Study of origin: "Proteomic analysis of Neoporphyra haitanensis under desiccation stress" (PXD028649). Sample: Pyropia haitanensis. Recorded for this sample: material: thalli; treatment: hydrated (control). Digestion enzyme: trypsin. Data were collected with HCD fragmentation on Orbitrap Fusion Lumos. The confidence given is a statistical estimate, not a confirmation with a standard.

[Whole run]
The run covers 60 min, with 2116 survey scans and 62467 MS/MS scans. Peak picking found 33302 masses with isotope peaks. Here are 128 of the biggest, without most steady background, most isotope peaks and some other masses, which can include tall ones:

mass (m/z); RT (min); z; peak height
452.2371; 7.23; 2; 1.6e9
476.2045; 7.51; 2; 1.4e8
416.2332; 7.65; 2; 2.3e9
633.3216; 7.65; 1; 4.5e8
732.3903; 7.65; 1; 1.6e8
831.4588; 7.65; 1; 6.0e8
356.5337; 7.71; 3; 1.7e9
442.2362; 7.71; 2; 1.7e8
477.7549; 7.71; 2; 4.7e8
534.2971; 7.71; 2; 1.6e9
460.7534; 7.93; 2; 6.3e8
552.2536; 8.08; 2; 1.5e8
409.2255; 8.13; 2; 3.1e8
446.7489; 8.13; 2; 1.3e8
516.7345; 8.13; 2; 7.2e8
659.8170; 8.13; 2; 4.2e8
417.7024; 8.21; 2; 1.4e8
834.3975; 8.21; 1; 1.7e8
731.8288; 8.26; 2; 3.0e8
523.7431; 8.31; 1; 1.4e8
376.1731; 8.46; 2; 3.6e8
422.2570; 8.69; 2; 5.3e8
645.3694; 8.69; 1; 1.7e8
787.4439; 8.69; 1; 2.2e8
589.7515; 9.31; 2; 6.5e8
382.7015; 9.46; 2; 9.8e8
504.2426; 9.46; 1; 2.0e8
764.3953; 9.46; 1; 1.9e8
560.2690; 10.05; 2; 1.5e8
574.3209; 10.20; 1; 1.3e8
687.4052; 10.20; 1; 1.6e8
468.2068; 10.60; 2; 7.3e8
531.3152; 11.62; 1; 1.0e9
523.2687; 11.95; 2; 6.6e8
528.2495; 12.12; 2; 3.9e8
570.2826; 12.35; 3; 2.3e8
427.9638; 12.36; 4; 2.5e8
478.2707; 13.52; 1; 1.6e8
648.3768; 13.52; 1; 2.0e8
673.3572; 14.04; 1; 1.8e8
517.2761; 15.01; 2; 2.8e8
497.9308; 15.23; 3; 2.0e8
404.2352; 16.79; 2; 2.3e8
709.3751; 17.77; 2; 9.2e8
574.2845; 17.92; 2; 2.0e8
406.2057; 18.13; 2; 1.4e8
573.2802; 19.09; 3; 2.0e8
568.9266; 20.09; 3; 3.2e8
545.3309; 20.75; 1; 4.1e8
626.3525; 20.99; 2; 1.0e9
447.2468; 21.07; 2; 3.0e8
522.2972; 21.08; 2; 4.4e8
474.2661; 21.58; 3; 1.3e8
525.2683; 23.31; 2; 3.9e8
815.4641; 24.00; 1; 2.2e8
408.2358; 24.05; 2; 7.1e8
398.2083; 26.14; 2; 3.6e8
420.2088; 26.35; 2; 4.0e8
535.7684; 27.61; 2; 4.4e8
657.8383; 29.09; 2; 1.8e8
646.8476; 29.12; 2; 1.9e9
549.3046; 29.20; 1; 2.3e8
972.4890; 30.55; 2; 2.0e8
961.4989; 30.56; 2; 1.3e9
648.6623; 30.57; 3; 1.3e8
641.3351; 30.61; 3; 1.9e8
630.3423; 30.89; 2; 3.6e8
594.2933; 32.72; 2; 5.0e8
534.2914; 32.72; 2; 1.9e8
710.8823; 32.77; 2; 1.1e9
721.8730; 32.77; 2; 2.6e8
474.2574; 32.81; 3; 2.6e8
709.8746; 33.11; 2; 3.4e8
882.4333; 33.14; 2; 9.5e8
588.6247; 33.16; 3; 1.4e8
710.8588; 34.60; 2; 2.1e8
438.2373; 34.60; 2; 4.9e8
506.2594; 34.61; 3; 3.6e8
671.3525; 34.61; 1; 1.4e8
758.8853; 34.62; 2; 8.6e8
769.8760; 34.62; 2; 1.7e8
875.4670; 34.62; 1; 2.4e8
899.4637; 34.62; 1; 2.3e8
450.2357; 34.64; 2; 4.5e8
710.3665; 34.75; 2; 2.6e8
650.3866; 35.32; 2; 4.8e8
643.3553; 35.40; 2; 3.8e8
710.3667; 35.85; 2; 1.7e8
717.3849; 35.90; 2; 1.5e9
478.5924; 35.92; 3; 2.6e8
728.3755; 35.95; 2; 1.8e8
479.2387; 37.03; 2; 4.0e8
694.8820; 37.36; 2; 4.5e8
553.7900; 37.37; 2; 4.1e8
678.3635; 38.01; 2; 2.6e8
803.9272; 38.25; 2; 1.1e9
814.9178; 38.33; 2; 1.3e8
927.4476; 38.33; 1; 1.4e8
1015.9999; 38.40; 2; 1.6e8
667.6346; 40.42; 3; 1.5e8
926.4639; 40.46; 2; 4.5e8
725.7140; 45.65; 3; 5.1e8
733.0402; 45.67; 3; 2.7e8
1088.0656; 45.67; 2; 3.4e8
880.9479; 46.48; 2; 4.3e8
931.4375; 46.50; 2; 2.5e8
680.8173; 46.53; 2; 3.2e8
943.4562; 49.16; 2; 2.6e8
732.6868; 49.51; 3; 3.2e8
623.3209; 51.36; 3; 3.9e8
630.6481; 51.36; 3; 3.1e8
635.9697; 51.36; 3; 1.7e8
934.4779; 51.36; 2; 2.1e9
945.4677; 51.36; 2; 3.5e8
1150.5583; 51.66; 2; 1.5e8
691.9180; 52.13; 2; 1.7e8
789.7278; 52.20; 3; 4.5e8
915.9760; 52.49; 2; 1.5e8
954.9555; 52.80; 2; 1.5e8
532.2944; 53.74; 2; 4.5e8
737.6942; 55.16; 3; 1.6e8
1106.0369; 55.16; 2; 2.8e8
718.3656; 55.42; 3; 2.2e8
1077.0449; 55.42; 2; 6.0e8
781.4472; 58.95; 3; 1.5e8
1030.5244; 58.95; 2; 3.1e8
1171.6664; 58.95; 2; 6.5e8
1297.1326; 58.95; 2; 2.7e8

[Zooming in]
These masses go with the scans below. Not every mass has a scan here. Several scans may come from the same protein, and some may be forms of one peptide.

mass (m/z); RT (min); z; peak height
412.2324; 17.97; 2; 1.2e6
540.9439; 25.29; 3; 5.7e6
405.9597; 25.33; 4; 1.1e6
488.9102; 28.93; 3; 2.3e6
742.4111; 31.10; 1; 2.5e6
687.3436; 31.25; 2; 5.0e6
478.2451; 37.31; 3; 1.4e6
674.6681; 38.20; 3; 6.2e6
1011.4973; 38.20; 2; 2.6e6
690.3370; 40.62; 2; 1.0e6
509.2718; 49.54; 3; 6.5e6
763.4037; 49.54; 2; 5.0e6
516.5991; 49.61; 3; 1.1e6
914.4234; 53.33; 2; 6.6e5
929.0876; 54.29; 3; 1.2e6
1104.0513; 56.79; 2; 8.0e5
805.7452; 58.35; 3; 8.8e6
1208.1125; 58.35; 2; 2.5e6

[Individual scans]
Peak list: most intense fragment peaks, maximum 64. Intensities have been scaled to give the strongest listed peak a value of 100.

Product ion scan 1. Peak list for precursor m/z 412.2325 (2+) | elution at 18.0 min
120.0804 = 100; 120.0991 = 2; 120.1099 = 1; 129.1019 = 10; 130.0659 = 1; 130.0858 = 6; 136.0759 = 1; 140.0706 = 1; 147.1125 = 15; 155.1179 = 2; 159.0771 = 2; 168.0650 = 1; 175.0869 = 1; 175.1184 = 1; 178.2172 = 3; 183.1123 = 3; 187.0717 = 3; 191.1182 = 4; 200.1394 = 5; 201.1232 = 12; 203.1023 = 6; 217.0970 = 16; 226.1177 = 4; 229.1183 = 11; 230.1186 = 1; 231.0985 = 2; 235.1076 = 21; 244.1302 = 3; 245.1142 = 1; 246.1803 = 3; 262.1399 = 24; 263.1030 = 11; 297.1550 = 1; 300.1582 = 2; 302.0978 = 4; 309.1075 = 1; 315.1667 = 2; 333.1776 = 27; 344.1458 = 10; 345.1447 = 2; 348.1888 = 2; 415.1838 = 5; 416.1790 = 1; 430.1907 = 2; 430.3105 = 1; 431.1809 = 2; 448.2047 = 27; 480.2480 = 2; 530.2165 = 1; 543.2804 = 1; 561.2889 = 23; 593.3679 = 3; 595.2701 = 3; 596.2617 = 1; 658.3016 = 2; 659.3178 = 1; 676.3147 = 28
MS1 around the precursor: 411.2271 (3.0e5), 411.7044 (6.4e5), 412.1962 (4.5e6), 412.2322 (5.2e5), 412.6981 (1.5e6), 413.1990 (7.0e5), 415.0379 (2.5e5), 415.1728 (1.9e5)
Possible identities:
#1 TEYALVK [highly likely, 90%]
Source protein: Uncharacterized protein (I4F81_007777, A0ACC3C5V8, Pyropia yezoensis)
Fragment annotation: 147.1125 y1 | 129.1019 y1-18 | 130.0858 y1-17 | 203.1023 a2 | 593.3679 y5 | 246.1803 y2 | 231.0985 b2 | 430.3105 y4 | 136.0759 immonium Y

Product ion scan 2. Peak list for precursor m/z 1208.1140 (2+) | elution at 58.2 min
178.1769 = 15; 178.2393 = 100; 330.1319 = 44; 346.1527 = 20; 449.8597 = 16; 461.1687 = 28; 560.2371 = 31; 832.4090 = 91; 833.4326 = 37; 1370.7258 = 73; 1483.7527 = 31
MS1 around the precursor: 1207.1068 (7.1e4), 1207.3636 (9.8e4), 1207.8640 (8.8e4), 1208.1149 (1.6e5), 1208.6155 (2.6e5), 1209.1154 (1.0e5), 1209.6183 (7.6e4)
Possible identities:
#1 DVDMVMQILPTNLIPDDTEKK [highly likely, 90%]
Source protein: Uncharacterized protein (I4F81_005541, A0ACC3BYM7, Pyropia yezoensis)
Fragment annotation: 832.4090 y7 | 1370.7258 y12 | 330.1319 b3 | 560.2371 b5 | 461.1687 b4

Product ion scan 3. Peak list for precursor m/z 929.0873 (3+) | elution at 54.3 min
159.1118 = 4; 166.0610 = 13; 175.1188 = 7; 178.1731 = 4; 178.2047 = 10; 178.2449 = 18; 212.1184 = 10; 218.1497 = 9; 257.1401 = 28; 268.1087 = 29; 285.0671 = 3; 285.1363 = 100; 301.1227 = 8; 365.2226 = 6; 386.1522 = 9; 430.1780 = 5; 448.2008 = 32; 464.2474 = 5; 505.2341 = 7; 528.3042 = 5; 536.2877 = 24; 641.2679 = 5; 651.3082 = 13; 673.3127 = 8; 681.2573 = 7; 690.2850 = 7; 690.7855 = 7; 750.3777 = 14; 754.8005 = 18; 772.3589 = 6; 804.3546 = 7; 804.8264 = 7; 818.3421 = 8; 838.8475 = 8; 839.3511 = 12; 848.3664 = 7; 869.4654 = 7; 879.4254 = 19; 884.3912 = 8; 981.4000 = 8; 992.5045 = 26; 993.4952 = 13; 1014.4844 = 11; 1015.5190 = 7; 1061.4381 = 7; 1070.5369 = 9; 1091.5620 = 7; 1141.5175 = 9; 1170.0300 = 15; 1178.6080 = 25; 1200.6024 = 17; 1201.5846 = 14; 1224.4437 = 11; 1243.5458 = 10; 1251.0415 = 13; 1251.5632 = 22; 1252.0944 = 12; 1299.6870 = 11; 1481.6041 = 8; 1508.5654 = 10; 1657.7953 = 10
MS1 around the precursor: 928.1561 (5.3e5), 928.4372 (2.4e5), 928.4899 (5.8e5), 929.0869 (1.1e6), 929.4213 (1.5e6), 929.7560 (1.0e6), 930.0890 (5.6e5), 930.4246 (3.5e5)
Possible identities:
#1 FHYGPDTYFDNEVSVLEVDGNFAK, carrying a sodium ion in place of a proton (+21.982 Da) at an undetermined site [highly likely, 90%]
Source protein: Uncharacterized protein (I4F81_005541, A0ACC3BYM7, Pyropia yezoensis)
Fragment annotation: 285.1363 b2 | 448.2008 b3 | 257.1401 a2 | 992.5045 y9 | 1178.6080 y11 | 536.2877 y5 | 879.4254 y8 | 754.8005 b12^2+ | 750.3777 y7 | 651.3082 y6 | 1251.0415 y22^2+ | 839.3511 b14-18^2+ isotope | 1508.5654 b12 | 1657.7953 y15 | 218.1497 y2 | 838.8475 b14-18^2+ | 981.4000 b8 | 818.3421 b7 | 1091.5620 y10 | 681.2573 b11-18^2+ | 365.2226 y3

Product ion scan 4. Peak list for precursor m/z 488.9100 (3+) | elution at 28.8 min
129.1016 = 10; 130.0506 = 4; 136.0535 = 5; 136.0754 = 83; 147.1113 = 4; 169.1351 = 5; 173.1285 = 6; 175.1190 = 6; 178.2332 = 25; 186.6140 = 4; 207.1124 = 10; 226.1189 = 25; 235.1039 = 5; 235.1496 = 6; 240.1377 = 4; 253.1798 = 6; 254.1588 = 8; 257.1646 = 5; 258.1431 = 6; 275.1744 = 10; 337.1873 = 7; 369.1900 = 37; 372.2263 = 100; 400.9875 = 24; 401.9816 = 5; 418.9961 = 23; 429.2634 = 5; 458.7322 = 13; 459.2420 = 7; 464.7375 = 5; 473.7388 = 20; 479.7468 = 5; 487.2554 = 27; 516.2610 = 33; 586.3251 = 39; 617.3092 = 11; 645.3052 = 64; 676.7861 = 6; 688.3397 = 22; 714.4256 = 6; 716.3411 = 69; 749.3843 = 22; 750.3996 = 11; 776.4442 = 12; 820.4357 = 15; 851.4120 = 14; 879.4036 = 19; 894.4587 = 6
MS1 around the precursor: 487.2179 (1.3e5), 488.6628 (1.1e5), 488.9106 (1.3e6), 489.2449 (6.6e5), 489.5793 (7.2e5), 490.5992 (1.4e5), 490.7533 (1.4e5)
Possible identities:
#1 RPDFEAYVDPQK [almost certain, 99%]
Source protein: Uncharacterized protein (I4F81_005541, A0ACC3BYM7, Pyropia yezoensis)
Fragment annotation: 372.2263 y3 | 136.0754 immonium Y | 716.3411 b6 | 645.3052 b5 | 586.3251 y5 | 369.1900 b3 | 516.2610 b4 | 487.2554 y4 | 226.1189 int(PQ) | 749.3843 y6 | 879.4036 b7 | 820.4357 y7 | 851.4120 a7 | 617.3092 a5 | 129.1016 y1-18 | 275.1744 y2 | 254.1588 b2 | 258.1431 y2-17 | 257.1646 y2-18 | 147.1113 y1 | 186.6140 y3^2+

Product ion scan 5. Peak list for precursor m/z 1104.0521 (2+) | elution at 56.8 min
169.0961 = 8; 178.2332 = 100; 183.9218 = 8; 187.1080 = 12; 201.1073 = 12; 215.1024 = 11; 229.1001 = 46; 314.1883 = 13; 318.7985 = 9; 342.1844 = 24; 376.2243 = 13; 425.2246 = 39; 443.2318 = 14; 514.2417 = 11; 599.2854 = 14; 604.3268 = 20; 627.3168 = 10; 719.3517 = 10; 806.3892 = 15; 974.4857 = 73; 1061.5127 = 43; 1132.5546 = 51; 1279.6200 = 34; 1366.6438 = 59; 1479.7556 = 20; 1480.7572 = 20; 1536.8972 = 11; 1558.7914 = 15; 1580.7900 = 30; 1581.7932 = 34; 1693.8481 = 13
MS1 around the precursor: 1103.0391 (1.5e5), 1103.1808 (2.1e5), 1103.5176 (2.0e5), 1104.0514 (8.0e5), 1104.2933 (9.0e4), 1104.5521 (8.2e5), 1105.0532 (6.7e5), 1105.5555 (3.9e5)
Possible identities:
#1 DVAPMITLSFASPASDLDGTAK [almost certain, 99%]
Source protein: Uncharacterized protein (I4F81_006292, A0ACC3C0W0, Pyropia yezoensis)
Fragment annotation: 974.4857 y10 | 1366.6438 y14 | 1132.5546 y12 | 229.1001 int(PM) | 1061.5127 y11 | 1279.6200 y13 | 1581.7932 y16 isotope | 1580.7900 y16 | 342.1844 int(PMI) | 604.3268 y6 | 1480.7572 y15 isotope | 1479.7556 y15 | 806.3892 y8 | 443.2318 int(PMIT) | 376.2243 y4 | 1693.8481 y17 | 187.1080 a2 | 201.1073 int(PM-28) | 514.2417 b5 | 215.1024 b2 | 627.3168 b6 | 719.3517 y7 | 169.0961 int(AP)

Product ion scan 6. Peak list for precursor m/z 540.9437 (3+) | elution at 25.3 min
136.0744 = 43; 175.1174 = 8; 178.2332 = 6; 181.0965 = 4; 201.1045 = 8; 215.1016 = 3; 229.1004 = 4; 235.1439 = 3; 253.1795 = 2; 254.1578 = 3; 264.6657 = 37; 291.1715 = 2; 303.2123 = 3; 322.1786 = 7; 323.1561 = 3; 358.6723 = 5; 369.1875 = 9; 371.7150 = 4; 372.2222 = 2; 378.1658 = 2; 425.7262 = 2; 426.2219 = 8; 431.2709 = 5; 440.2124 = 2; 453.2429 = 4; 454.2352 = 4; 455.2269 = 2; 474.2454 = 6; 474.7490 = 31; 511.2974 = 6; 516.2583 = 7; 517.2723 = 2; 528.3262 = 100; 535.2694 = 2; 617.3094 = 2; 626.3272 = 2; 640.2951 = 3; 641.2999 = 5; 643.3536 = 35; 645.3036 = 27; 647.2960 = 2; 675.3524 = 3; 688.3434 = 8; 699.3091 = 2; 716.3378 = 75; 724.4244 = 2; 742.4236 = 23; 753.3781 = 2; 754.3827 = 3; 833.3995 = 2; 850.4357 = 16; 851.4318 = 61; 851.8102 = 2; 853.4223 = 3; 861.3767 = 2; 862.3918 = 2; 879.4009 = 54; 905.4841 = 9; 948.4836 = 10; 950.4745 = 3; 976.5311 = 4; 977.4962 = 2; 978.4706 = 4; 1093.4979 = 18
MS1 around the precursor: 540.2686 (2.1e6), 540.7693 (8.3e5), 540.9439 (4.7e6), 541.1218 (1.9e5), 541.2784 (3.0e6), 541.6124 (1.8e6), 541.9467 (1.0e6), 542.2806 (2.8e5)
Relative to scan 4, this peptide measures about 156.10 Da heavier. Shared peaks include scan 4's b2, b3, b4, b5, b6 and b7. Moved by the same mass, divided by the ion's charge: scan 4's y1 to 303.2123 (y2 here), y2 to 431.2709 (y3 here), y3 to 528.3262 (y4 here), y3^2+ to 264.6657 (y4^2+ here), y4 to 643.3536 (y5 here).
Possible identities:
#1 RPDFEAYVDPQKR [almost certain, 99%]
Source protein: Uncharacterized protein (I4F81_005541, A0ACC3BYM7, Pyropia yezoensis)
Fragment annotation: 528.3262 y4 | 716.3378 b6 | 879.4009 b7 | 136.0744 immonium Y | 264.6657 y4^2+ | 643.3536 y5 | 645.3036 b5 | 742.4236 y6 | 1093.4979 b9 | 369.1875 b3 | 905.4841 y7 | 688.3434 a6 | 175.1174 y1 | 516.2583 b4 | 322.1786 y5^2+ | 511.2974 y4-17 | 358.6723 b6^2+ | 431.2709 y3 | 453.2429 y7^2+ | 976.5311 y8 | 371.7150 y6^2+ | 978.4706 b8 | 215.1016 int(VD) | 950.4745 a8 | 254.1578 b2 | 323.1561 b5^2+ | 303.2123 y2 | 617.3094 a5 | 440.2124 int(VDPQ) | 535.2694 prec-17^3+ | 626.3272 y5-17 | 861.3767 b7-18 | 699.3091 b6-17 | 378.1658 int(YVD) | 724.4244 y6-18

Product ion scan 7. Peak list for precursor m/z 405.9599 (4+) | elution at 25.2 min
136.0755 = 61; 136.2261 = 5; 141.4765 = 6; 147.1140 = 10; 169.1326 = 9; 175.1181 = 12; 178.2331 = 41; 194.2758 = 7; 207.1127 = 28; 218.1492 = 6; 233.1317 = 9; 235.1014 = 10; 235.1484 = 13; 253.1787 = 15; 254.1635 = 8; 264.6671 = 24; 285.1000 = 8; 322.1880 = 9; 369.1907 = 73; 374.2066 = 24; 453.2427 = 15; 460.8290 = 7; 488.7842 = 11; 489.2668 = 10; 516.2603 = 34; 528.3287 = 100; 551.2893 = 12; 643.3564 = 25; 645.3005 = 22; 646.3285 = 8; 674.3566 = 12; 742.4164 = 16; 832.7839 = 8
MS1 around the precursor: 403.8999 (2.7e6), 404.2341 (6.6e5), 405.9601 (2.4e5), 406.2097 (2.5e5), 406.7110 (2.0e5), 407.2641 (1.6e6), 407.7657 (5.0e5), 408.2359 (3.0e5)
Same neutral mass as scan 6, at another charge and at about the same time. Shared peaks include scan 6's b4, b5, y1, y4, y4^2+, y5, y6 and y7^2+.
Possible identities:
#1 RPDFEAYVDPQKR [almost certain, 99%]
Source protein: Uncharacterized protein (I4F81_005541, A0ACC3BYM7, Pyropia yezoensis)
Fragment annotation: 528.3287 y4 | 369.1907 b3 | 136.0755 immonium Y | 516.2603 b4 | 643.3564 y5 | 264.6671 y4^2+ | 645.3005 b5 | 742.4164 y6 | 453.2427 y7^2+ | 175.1181 y1 | 254.1635 b2

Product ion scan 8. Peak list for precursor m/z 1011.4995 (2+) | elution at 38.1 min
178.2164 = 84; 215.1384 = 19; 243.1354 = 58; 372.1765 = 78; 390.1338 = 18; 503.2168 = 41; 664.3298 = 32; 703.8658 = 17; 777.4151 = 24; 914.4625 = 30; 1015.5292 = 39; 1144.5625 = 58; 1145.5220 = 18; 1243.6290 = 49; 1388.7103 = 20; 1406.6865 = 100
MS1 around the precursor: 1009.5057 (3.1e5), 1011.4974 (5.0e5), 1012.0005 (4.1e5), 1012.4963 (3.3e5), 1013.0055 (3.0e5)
Possible identities:
#1 LEEMIYVETHLNNTSTK [almost certain, 99%]
Source protein: Uncharacterized protein (I4F81_005541, A0ACC3BYM7, Pyropia yezoensis)
Fragment annotation: 1406.6865 y12 | 372.1765 b3 | 1144.5625 y10 | 243.1354 b2 | 1243.6290 y11 | 503.2168 b4 | 1015.5292 y9 | 664.3298 y6 | 914.4625 y8 | 777.4151 y7 | 215.1384 a2 | 390.1338 int(EEM)

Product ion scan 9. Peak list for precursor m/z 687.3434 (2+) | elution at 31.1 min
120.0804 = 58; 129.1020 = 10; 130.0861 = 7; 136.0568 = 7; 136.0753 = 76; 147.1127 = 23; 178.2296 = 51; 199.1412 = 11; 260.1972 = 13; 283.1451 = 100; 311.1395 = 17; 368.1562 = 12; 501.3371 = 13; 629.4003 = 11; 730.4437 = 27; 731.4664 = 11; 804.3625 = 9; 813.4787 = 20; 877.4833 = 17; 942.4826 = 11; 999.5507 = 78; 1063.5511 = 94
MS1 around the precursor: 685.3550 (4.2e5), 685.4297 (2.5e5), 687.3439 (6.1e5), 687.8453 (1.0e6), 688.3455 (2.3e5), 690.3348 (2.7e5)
Possible identities:
#1 FYGEM(ox)TQQLLK [almost certain, 99%]
Source protein: Uncharacterized protein (I4F81_005541, A0ACC3BYM7, Pyropia yezoensis)
Fragment annotation: 283.1451 a2 | 1063.5511 y9 | 999.5507 y9-64 | 136.0753 immonium Y | 120.0804 immonium F | 730.4437 y6 | 147.1127 y1 | 813.4787 y7-64 | 311.1395 b2 | 877.4833 y7 | 260.1972 y2 | 501.3371 y4 | 368.1562 b3 | 629.4003 y5 | 129.1020 y1-18 | 130.0861 y1-17

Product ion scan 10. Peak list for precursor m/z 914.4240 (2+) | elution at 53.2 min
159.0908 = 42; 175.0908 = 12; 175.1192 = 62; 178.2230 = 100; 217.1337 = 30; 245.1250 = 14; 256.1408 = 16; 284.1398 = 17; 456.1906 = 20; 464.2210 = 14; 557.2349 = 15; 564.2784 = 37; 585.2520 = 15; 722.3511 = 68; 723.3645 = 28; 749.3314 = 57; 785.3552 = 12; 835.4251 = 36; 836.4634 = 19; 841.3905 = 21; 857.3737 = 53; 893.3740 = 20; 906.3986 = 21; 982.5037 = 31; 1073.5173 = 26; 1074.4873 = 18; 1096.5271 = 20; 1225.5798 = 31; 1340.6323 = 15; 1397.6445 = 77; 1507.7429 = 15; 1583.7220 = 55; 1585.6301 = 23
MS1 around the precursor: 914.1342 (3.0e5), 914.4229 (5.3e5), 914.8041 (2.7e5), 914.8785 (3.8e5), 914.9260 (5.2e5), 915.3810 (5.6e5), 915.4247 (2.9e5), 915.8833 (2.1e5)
Possible identities:
#1 FPWGDENFIGTPYER [almost certain, 99%]
Source protein: Uncharacterized protein (I4F81_004574, A0ACC3BVT2, Pyropia yezoensis)
Fragment annotation: 1397.6445 y12 | 722.3511 y6 | 175.1192 y1 | 1583.7220 y13 | 159.0908 immonium W | 564.2784 y4 | 835.4251 y7 | 982.5037 y8 | 1225.5798 y10 | 217.1337 a2 | 1096.5271 y9 | 456.1906 int(PWGD) | 284.1398 int(PW) | 1340.6323 y11 | 585.2520 b5-18 | 245.1250 b2

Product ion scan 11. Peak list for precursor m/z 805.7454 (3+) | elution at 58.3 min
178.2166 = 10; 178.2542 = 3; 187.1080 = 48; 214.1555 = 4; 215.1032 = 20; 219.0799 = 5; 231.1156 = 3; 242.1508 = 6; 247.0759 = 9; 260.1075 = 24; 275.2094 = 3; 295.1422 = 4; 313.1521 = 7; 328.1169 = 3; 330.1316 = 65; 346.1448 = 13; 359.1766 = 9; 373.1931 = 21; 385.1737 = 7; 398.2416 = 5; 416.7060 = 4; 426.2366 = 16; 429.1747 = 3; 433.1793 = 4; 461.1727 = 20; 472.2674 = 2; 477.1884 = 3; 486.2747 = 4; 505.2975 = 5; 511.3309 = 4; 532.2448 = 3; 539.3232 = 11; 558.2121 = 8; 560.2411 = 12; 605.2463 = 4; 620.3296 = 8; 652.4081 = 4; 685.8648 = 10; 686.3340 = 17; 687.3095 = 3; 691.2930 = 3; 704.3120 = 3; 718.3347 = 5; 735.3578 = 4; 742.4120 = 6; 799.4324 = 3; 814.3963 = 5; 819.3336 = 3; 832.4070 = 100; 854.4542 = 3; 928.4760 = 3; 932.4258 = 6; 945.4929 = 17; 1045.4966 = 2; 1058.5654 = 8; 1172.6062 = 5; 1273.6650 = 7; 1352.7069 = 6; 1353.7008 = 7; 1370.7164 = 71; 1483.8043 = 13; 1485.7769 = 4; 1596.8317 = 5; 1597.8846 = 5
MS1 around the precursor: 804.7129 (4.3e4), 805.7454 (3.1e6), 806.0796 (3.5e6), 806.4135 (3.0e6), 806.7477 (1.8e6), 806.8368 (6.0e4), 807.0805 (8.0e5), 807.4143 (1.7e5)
Same neutral mass as scan 2, in a different charge state and at about the same time. The peaks in common include scan 2's b3, b4, b5, y7 and y12.
Possible identities:
#1 DVDMVMQILPTNLIPDDTEKK [almost certain, 99%]
Source protein: Uncharacterized protein (I4F81_005541, A0ACC3BYM7, Pyropia yezoensis)
Fragment annotation: 832.4070 y7 | 1370.7164 y12 | 330.1316 b3 | 187.1080 a2 | 260.1075 int(MQ) | 373.1931 int(MQI) | 215.1032 b2 | 461.1727 b4 | 945.4929 y8 | 426.2366 int(LPTN) | 346.1448 int(VDM) | 1483.8043 y13 | 560.2411 b5 | 539.3232 int(PTNLI) | 685.8648 y12^2+ | 359.1766 y6-18^2+ | 247.0759 int(DM) | 620.3296 y5 | 1058.5654 y9 | 1353.7008 y12-17 | 1273.6650 y11 | 313.1521 int(PTN) | 742.4120 y13^2+ | 1352.7069 y12-18 | 932.4258 b8 | 242.1508 int(QI) | 814.3963 y7-18 | 1172.6062 y10 | 219.0799 int(DM-28) | 718.3347 y6-17 | 505.2975 y4 | 214.1555 int(QI-28) | 416.7060 y7^2+ | 735.3578 y6 | 433.1793 a4 | 295.1422 int(PTN-18) | 486.2747 int(MQIL) | 928.4760 y8-17 | 819.3336 b7 | 328.1169 int(PDD) | 275.2094 y2 | 854.4542 y15-17^2+ | 477.1884 int(DMVM) | 532.2448 a5 | 231.1156 int(MV) | 1045.4966 b9

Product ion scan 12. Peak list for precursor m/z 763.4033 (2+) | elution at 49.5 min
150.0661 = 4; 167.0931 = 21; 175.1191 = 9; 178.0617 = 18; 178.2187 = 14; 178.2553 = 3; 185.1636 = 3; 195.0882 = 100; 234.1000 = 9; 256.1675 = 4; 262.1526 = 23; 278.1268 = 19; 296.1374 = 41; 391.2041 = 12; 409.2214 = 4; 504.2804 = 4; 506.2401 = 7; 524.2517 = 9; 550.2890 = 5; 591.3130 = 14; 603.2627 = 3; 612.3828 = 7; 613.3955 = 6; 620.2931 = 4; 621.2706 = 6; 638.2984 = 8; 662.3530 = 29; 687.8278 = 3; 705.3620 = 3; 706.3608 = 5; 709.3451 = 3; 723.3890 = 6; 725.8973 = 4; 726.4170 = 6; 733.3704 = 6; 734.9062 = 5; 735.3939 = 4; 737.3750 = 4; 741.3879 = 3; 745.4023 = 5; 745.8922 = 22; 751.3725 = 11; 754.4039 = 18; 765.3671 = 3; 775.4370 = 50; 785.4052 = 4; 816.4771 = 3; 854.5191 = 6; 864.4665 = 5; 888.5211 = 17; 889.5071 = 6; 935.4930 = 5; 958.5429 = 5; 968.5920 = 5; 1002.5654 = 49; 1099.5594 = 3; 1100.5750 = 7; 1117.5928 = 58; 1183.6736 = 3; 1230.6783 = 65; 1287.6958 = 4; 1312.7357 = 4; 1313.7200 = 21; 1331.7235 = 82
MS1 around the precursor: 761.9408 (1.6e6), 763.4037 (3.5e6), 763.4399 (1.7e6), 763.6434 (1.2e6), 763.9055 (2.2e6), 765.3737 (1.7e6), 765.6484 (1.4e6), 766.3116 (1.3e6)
Possible identities:
#1 GHTLDNILASIESR [almost certain, 99%]
Source protein: Uncharacterized protein (I4F81_005541, A0ACC3BYM7, Pyropia yezoensis)
Fragment annotation: 195.0882 b2 | 1331.7235 y12 | 1230.6783 y11 | 1117.5928 y10 | 775.4370 y7 | 1002.5654 y9 | 296.1374 b3 | 662.3530 y6 | 262.1526 y2 | 167.0931 a2 | 1313.7200 y12-18 | 278.1268 b3-18 | 754.4039 prec-18^2+ | 888.5211 y8 | 591.3130 y5 | 751.3725 b7 | 175.1191 y1 | 524.2517 b5 | 638.2984 b6 | 1100.5750 y10-17 | 506.2401 b5-18 | 733.3704 b7-18 | 621.2706 b6-17 | 935.4930 b9 | 864.4665 b8 | 550.2890 y10-18^2+ | 725.8973 y13-18^2+ | 504.2804 y4 | 409.2214 b4

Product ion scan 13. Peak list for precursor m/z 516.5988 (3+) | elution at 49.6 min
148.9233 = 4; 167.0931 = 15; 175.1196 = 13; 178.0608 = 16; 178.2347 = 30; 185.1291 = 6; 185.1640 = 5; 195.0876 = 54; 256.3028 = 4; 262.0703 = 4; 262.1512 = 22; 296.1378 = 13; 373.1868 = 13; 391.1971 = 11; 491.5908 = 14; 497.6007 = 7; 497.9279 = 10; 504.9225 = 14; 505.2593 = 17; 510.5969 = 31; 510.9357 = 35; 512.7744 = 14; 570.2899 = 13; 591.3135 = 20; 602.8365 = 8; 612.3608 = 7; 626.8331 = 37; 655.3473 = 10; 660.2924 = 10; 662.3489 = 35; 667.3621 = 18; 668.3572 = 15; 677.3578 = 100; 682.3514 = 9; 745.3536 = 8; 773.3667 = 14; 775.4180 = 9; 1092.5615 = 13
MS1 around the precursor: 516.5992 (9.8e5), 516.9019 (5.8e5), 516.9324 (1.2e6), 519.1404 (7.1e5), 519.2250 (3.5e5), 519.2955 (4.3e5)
Compared with scan 12, this peptide measures about 21.98 Da heavier. Recurring here: that scan's b2, b3, y1, y2, y5 and y6. Shifted by that mass: that scan's b7 to 773.3667.
Possible identities:
#1 GHTLDNILASIESR and a sodium ion in place of a proton (+21.982 Da), position not fixed by the fragments [highly likely, 90%]
Source protein: Uncharacterized protein (I4F81_005541, A0ACC3BYM7, Pyropia yezoensis)
Fragment annotation: 677.3578 y12^2+ | 195.0876 b2 | 626.8331 y11^2+ | 662.3489 y6 | 510.9357 prec-18^3+ isotope | 510.5969 prec-18^3+ | 262.1512 y2 | 591.3135 y5 | 668.3572 y12-18^2+ | 167.0931 a2 | 773.3667 b7 | 296.1378 b3 | 373.1868 y3-18 | 570.2899 y10^2+ | 175.1196 y1 | 391.1971 y3 | 185.1291 int(LA)

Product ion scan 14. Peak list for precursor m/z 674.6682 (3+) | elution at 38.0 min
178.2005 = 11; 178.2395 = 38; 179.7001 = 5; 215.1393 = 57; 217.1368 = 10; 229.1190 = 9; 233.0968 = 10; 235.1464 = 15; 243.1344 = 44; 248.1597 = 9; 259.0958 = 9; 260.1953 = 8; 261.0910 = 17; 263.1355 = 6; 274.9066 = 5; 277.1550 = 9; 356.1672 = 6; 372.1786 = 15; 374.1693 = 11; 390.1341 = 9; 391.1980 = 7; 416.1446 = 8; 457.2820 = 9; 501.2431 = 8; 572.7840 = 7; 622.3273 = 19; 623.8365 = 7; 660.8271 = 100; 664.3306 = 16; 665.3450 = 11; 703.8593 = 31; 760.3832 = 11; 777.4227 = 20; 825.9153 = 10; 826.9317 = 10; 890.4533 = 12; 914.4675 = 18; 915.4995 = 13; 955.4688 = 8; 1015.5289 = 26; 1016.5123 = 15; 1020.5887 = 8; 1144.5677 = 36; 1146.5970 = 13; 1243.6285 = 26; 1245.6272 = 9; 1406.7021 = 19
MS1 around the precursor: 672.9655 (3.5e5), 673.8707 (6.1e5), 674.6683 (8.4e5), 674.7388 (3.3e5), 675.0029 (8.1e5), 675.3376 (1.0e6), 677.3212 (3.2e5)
Same neutral mass as scan 8, in a different charge state and at about the same time. Recurring here: that scan's b3, y6, y7, y8, y9, y10, y11 and y12.
Possible identities:
#1 LEEMIYVETHLNNTSTK [almost certain, 99%]
Source protein: Uncharacterized protein (I4F81_005541, A0ACC3BYM7, Pyropia yezoensis)
Fragment annotation: 215.1393 a2 | 243.1344 b2 | 1144.5677 y10 | 703.8593 y12^2+ | 1243.6285 y11 | 1015.5289 y9 | 777.4227 y7 | 622.3273 y11^2+ | 1406.7021 y12 | 914.4675 y8 | 261.0910 int(EM) | 664.3306 y6 | 372.1786 b3 | 890.4533 y15^2+ | 760.3832 y13^2+ | 233.0968 int(EM-28) | 825.9153 y14^2+ | 248.1597 y2 | 259.0958 int(EE) | 390.1341 int(EEM) | 277.1550 int(IY) | 229.1190 int(VE) | 572.7840 y10^2+

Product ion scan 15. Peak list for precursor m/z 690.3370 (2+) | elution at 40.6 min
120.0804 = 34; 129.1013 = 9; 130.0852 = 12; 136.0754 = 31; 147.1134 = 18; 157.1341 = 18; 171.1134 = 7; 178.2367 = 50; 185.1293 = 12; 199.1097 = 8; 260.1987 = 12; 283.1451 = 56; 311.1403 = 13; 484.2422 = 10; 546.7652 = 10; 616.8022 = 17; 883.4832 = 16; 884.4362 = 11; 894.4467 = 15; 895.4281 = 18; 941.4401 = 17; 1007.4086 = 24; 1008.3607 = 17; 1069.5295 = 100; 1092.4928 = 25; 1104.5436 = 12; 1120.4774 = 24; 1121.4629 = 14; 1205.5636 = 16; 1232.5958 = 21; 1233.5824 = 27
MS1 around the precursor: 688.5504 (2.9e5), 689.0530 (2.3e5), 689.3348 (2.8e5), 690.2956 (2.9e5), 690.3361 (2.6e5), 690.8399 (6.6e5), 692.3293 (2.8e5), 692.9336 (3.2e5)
Compared with scan 9, this peptide measures about 5.99 Da heavier. Recurring here: that scan's b2, y1 and y2. Shifted by that mass: scan 9's y9 to 1069.5295.
Possible identities:
#1 FYGEMTQQLLK + a sodium ion in place of a proton (+21.982 Da) (site open) [highly likely, 90%]
Source protein: Uncharacterized protein (I4F81_005541, A0ACC3BYM7, Pyropia yezoensis)
Fragment annotation: 1069.5295 y9 | 283.1451 a2 | 120.0804 immonium F | 136.0754 immonium Y | 1233.5824 b10 | 1007.4086 b8 | 1120.4774 b9 | 1232.5958 y10 | 147.1134 y1 | 616.8022 y10^2+ | 1205.5636 a10 | 311.1403 b2 | 130.0852 y1-17 | 260.1987 y2 | 129.1013 y1-18

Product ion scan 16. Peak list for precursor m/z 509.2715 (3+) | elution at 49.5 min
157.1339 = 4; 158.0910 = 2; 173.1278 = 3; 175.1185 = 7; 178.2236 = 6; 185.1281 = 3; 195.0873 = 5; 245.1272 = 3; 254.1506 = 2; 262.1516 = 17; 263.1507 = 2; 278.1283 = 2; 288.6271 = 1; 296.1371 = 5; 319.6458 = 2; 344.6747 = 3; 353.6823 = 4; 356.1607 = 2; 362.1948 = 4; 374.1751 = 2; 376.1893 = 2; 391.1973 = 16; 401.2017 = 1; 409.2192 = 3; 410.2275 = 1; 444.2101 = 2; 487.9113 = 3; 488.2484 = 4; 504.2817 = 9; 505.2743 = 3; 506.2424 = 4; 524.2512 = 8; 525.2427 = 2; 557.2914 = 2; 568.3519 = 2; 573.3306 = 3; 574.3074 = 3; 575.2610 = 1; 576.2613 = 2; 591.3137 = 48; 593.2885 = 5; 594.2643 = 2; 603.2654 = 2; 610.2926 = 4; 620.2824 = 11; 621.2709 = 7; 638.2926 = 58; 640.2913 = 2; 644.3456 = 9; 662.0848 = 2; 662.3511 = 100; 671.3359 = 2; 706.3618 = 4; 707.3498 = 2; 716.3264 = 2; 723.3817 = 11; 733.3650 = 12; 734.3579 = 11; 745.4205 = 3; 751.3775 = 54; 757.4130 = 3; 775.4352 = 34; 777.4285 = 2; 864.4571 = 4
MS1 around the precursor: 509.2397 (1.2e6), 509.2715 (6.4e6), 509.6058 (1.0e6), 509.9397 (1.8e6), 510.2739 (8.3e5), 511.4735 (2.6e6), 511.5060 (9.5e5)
Same neutral mass as scan 12, at another charge and at about the same time. The peaks in common include scan 12's b7, b8, y1, y2, y4, y5, y6 and y7.
Possible identities:
#1 GHTLDNILASIESR [almost certain, 99%]
Source protein: Uncharacterized protein (I4F81_005541, A0ACC3BYM7, Pyropia yezoensis)
Fragment annotation: 662.3511 y6 | 638.2926 b6 | 751.3775 b7 | 591.3137 y5 | 775.4352 y7 | 262.1516 y2 | 391.1973 y3 | 733.3650 b7-18 | 723.3817 a7 | 620.2824 b6-18 | 734.3579 b7-17 | 504.2817 y4 | 644.3456 y6-18 | 524.2512 b5 | 621.2709 b6-17 | 175.1185 y1 | 195.0873 b2 | 296.1371 b3 | 157.1339 int(LA-28) | 506.2424 b5-18 | 864.4571 b8 | 245.1272 y2-17 | 185.1281 int(LA) | 409.2192 b4 | 757.4130 y7-18 | 376.1893 b7^2+ | 374.1751 y3-17 | 319.6458 b6^2+ | 158.0910 y1-17 | 444.2101 int(TLDN) | 278.1283 b3-18

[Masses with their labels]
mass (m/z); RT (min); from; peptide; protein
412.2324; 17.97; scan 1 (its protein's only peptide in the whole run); TEYALVK; Uncharacterized protein (A0ACC3C5V8) (rests on one peptide)
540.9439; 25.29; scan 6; RPDFEAYVDPQKR; Uncharacterized protein (A0ACC3BYM7)
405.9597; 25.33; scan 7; RPDFEAYVDPQKR; Uncharacterized protein (A0ACC3BYM7)
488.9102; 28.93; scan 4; RPDFEAYVDPQK; Uncharacterized protein (A0ACC3BYM7)
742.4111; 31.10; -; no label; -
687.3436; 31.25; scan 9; FYGEM(ox)TQQLLK; Uncharacterized protein (A0ACC3BYM7)
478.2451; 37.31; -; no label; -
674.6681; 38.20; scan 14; LEEMIYVETHLNNTSTK; Uncharacterized protein (A0ACC3BYM7)
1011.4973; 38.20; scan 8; LEEMIYVETHLNNTSTK; Uncharacterized protein (A0ACC3BYM7)
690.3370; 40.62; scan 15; FYGEMTQQLLK with a sodium ion in place of a proton (+21.982 Da) (unlocalised); Uncharacterized protein (A0ACC3BYM7)
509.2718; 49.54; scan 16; GHTLDNILASIESR; Uncharacterized protein (A0ACC3BYM7)
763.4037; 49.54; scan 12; GHTLDNILASIESR; Uncharacterized protein (A0ACC3BYM7)
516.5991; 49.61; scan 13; GHTLDNILASIESR + a sodium ion in place of a proton (+21.982 Da) (site open); Uncharacterized protein (A0ACC3BYM7)
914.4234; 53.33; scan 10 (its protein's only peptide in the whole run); FPWGDENFIGTPYER; Uncharacterized protein (A0ACC3BVT2) (rests on one peptide)
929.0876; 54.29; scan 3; FHYGPDTYFDNEVSVLEVDGNFAK and a sodium ion in place of a proton (+21.982 Da), position not fixed by the fragments; Uncharacterized protein (A0ACC3BYM7)
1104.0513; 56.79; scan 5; DVAPMITLSFASPASDLDGTAK; Uncharacterized protein (A0ACC3C0W0)
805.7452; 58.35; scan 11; DVDMVMQILPTNLIPDDTEKK; Uncharacterized protein (A0ACC3BYM7)
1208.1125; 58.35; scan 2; DVDMVMQILPTNLIPDDTEKK; Uncharacterized protein (A0ACC3BYM7)

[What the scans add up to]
- Scans 2, 3, 4, 6, 7, 8, 9, 11, 12, 13, 14, 15 and 16: 7 peptides of Uncharacterized protein (I4F81_005541, A0ACC3BYM7, Pyropia yezoensis). These scans cover residues 203-250 and 294-345 of its 384 residues.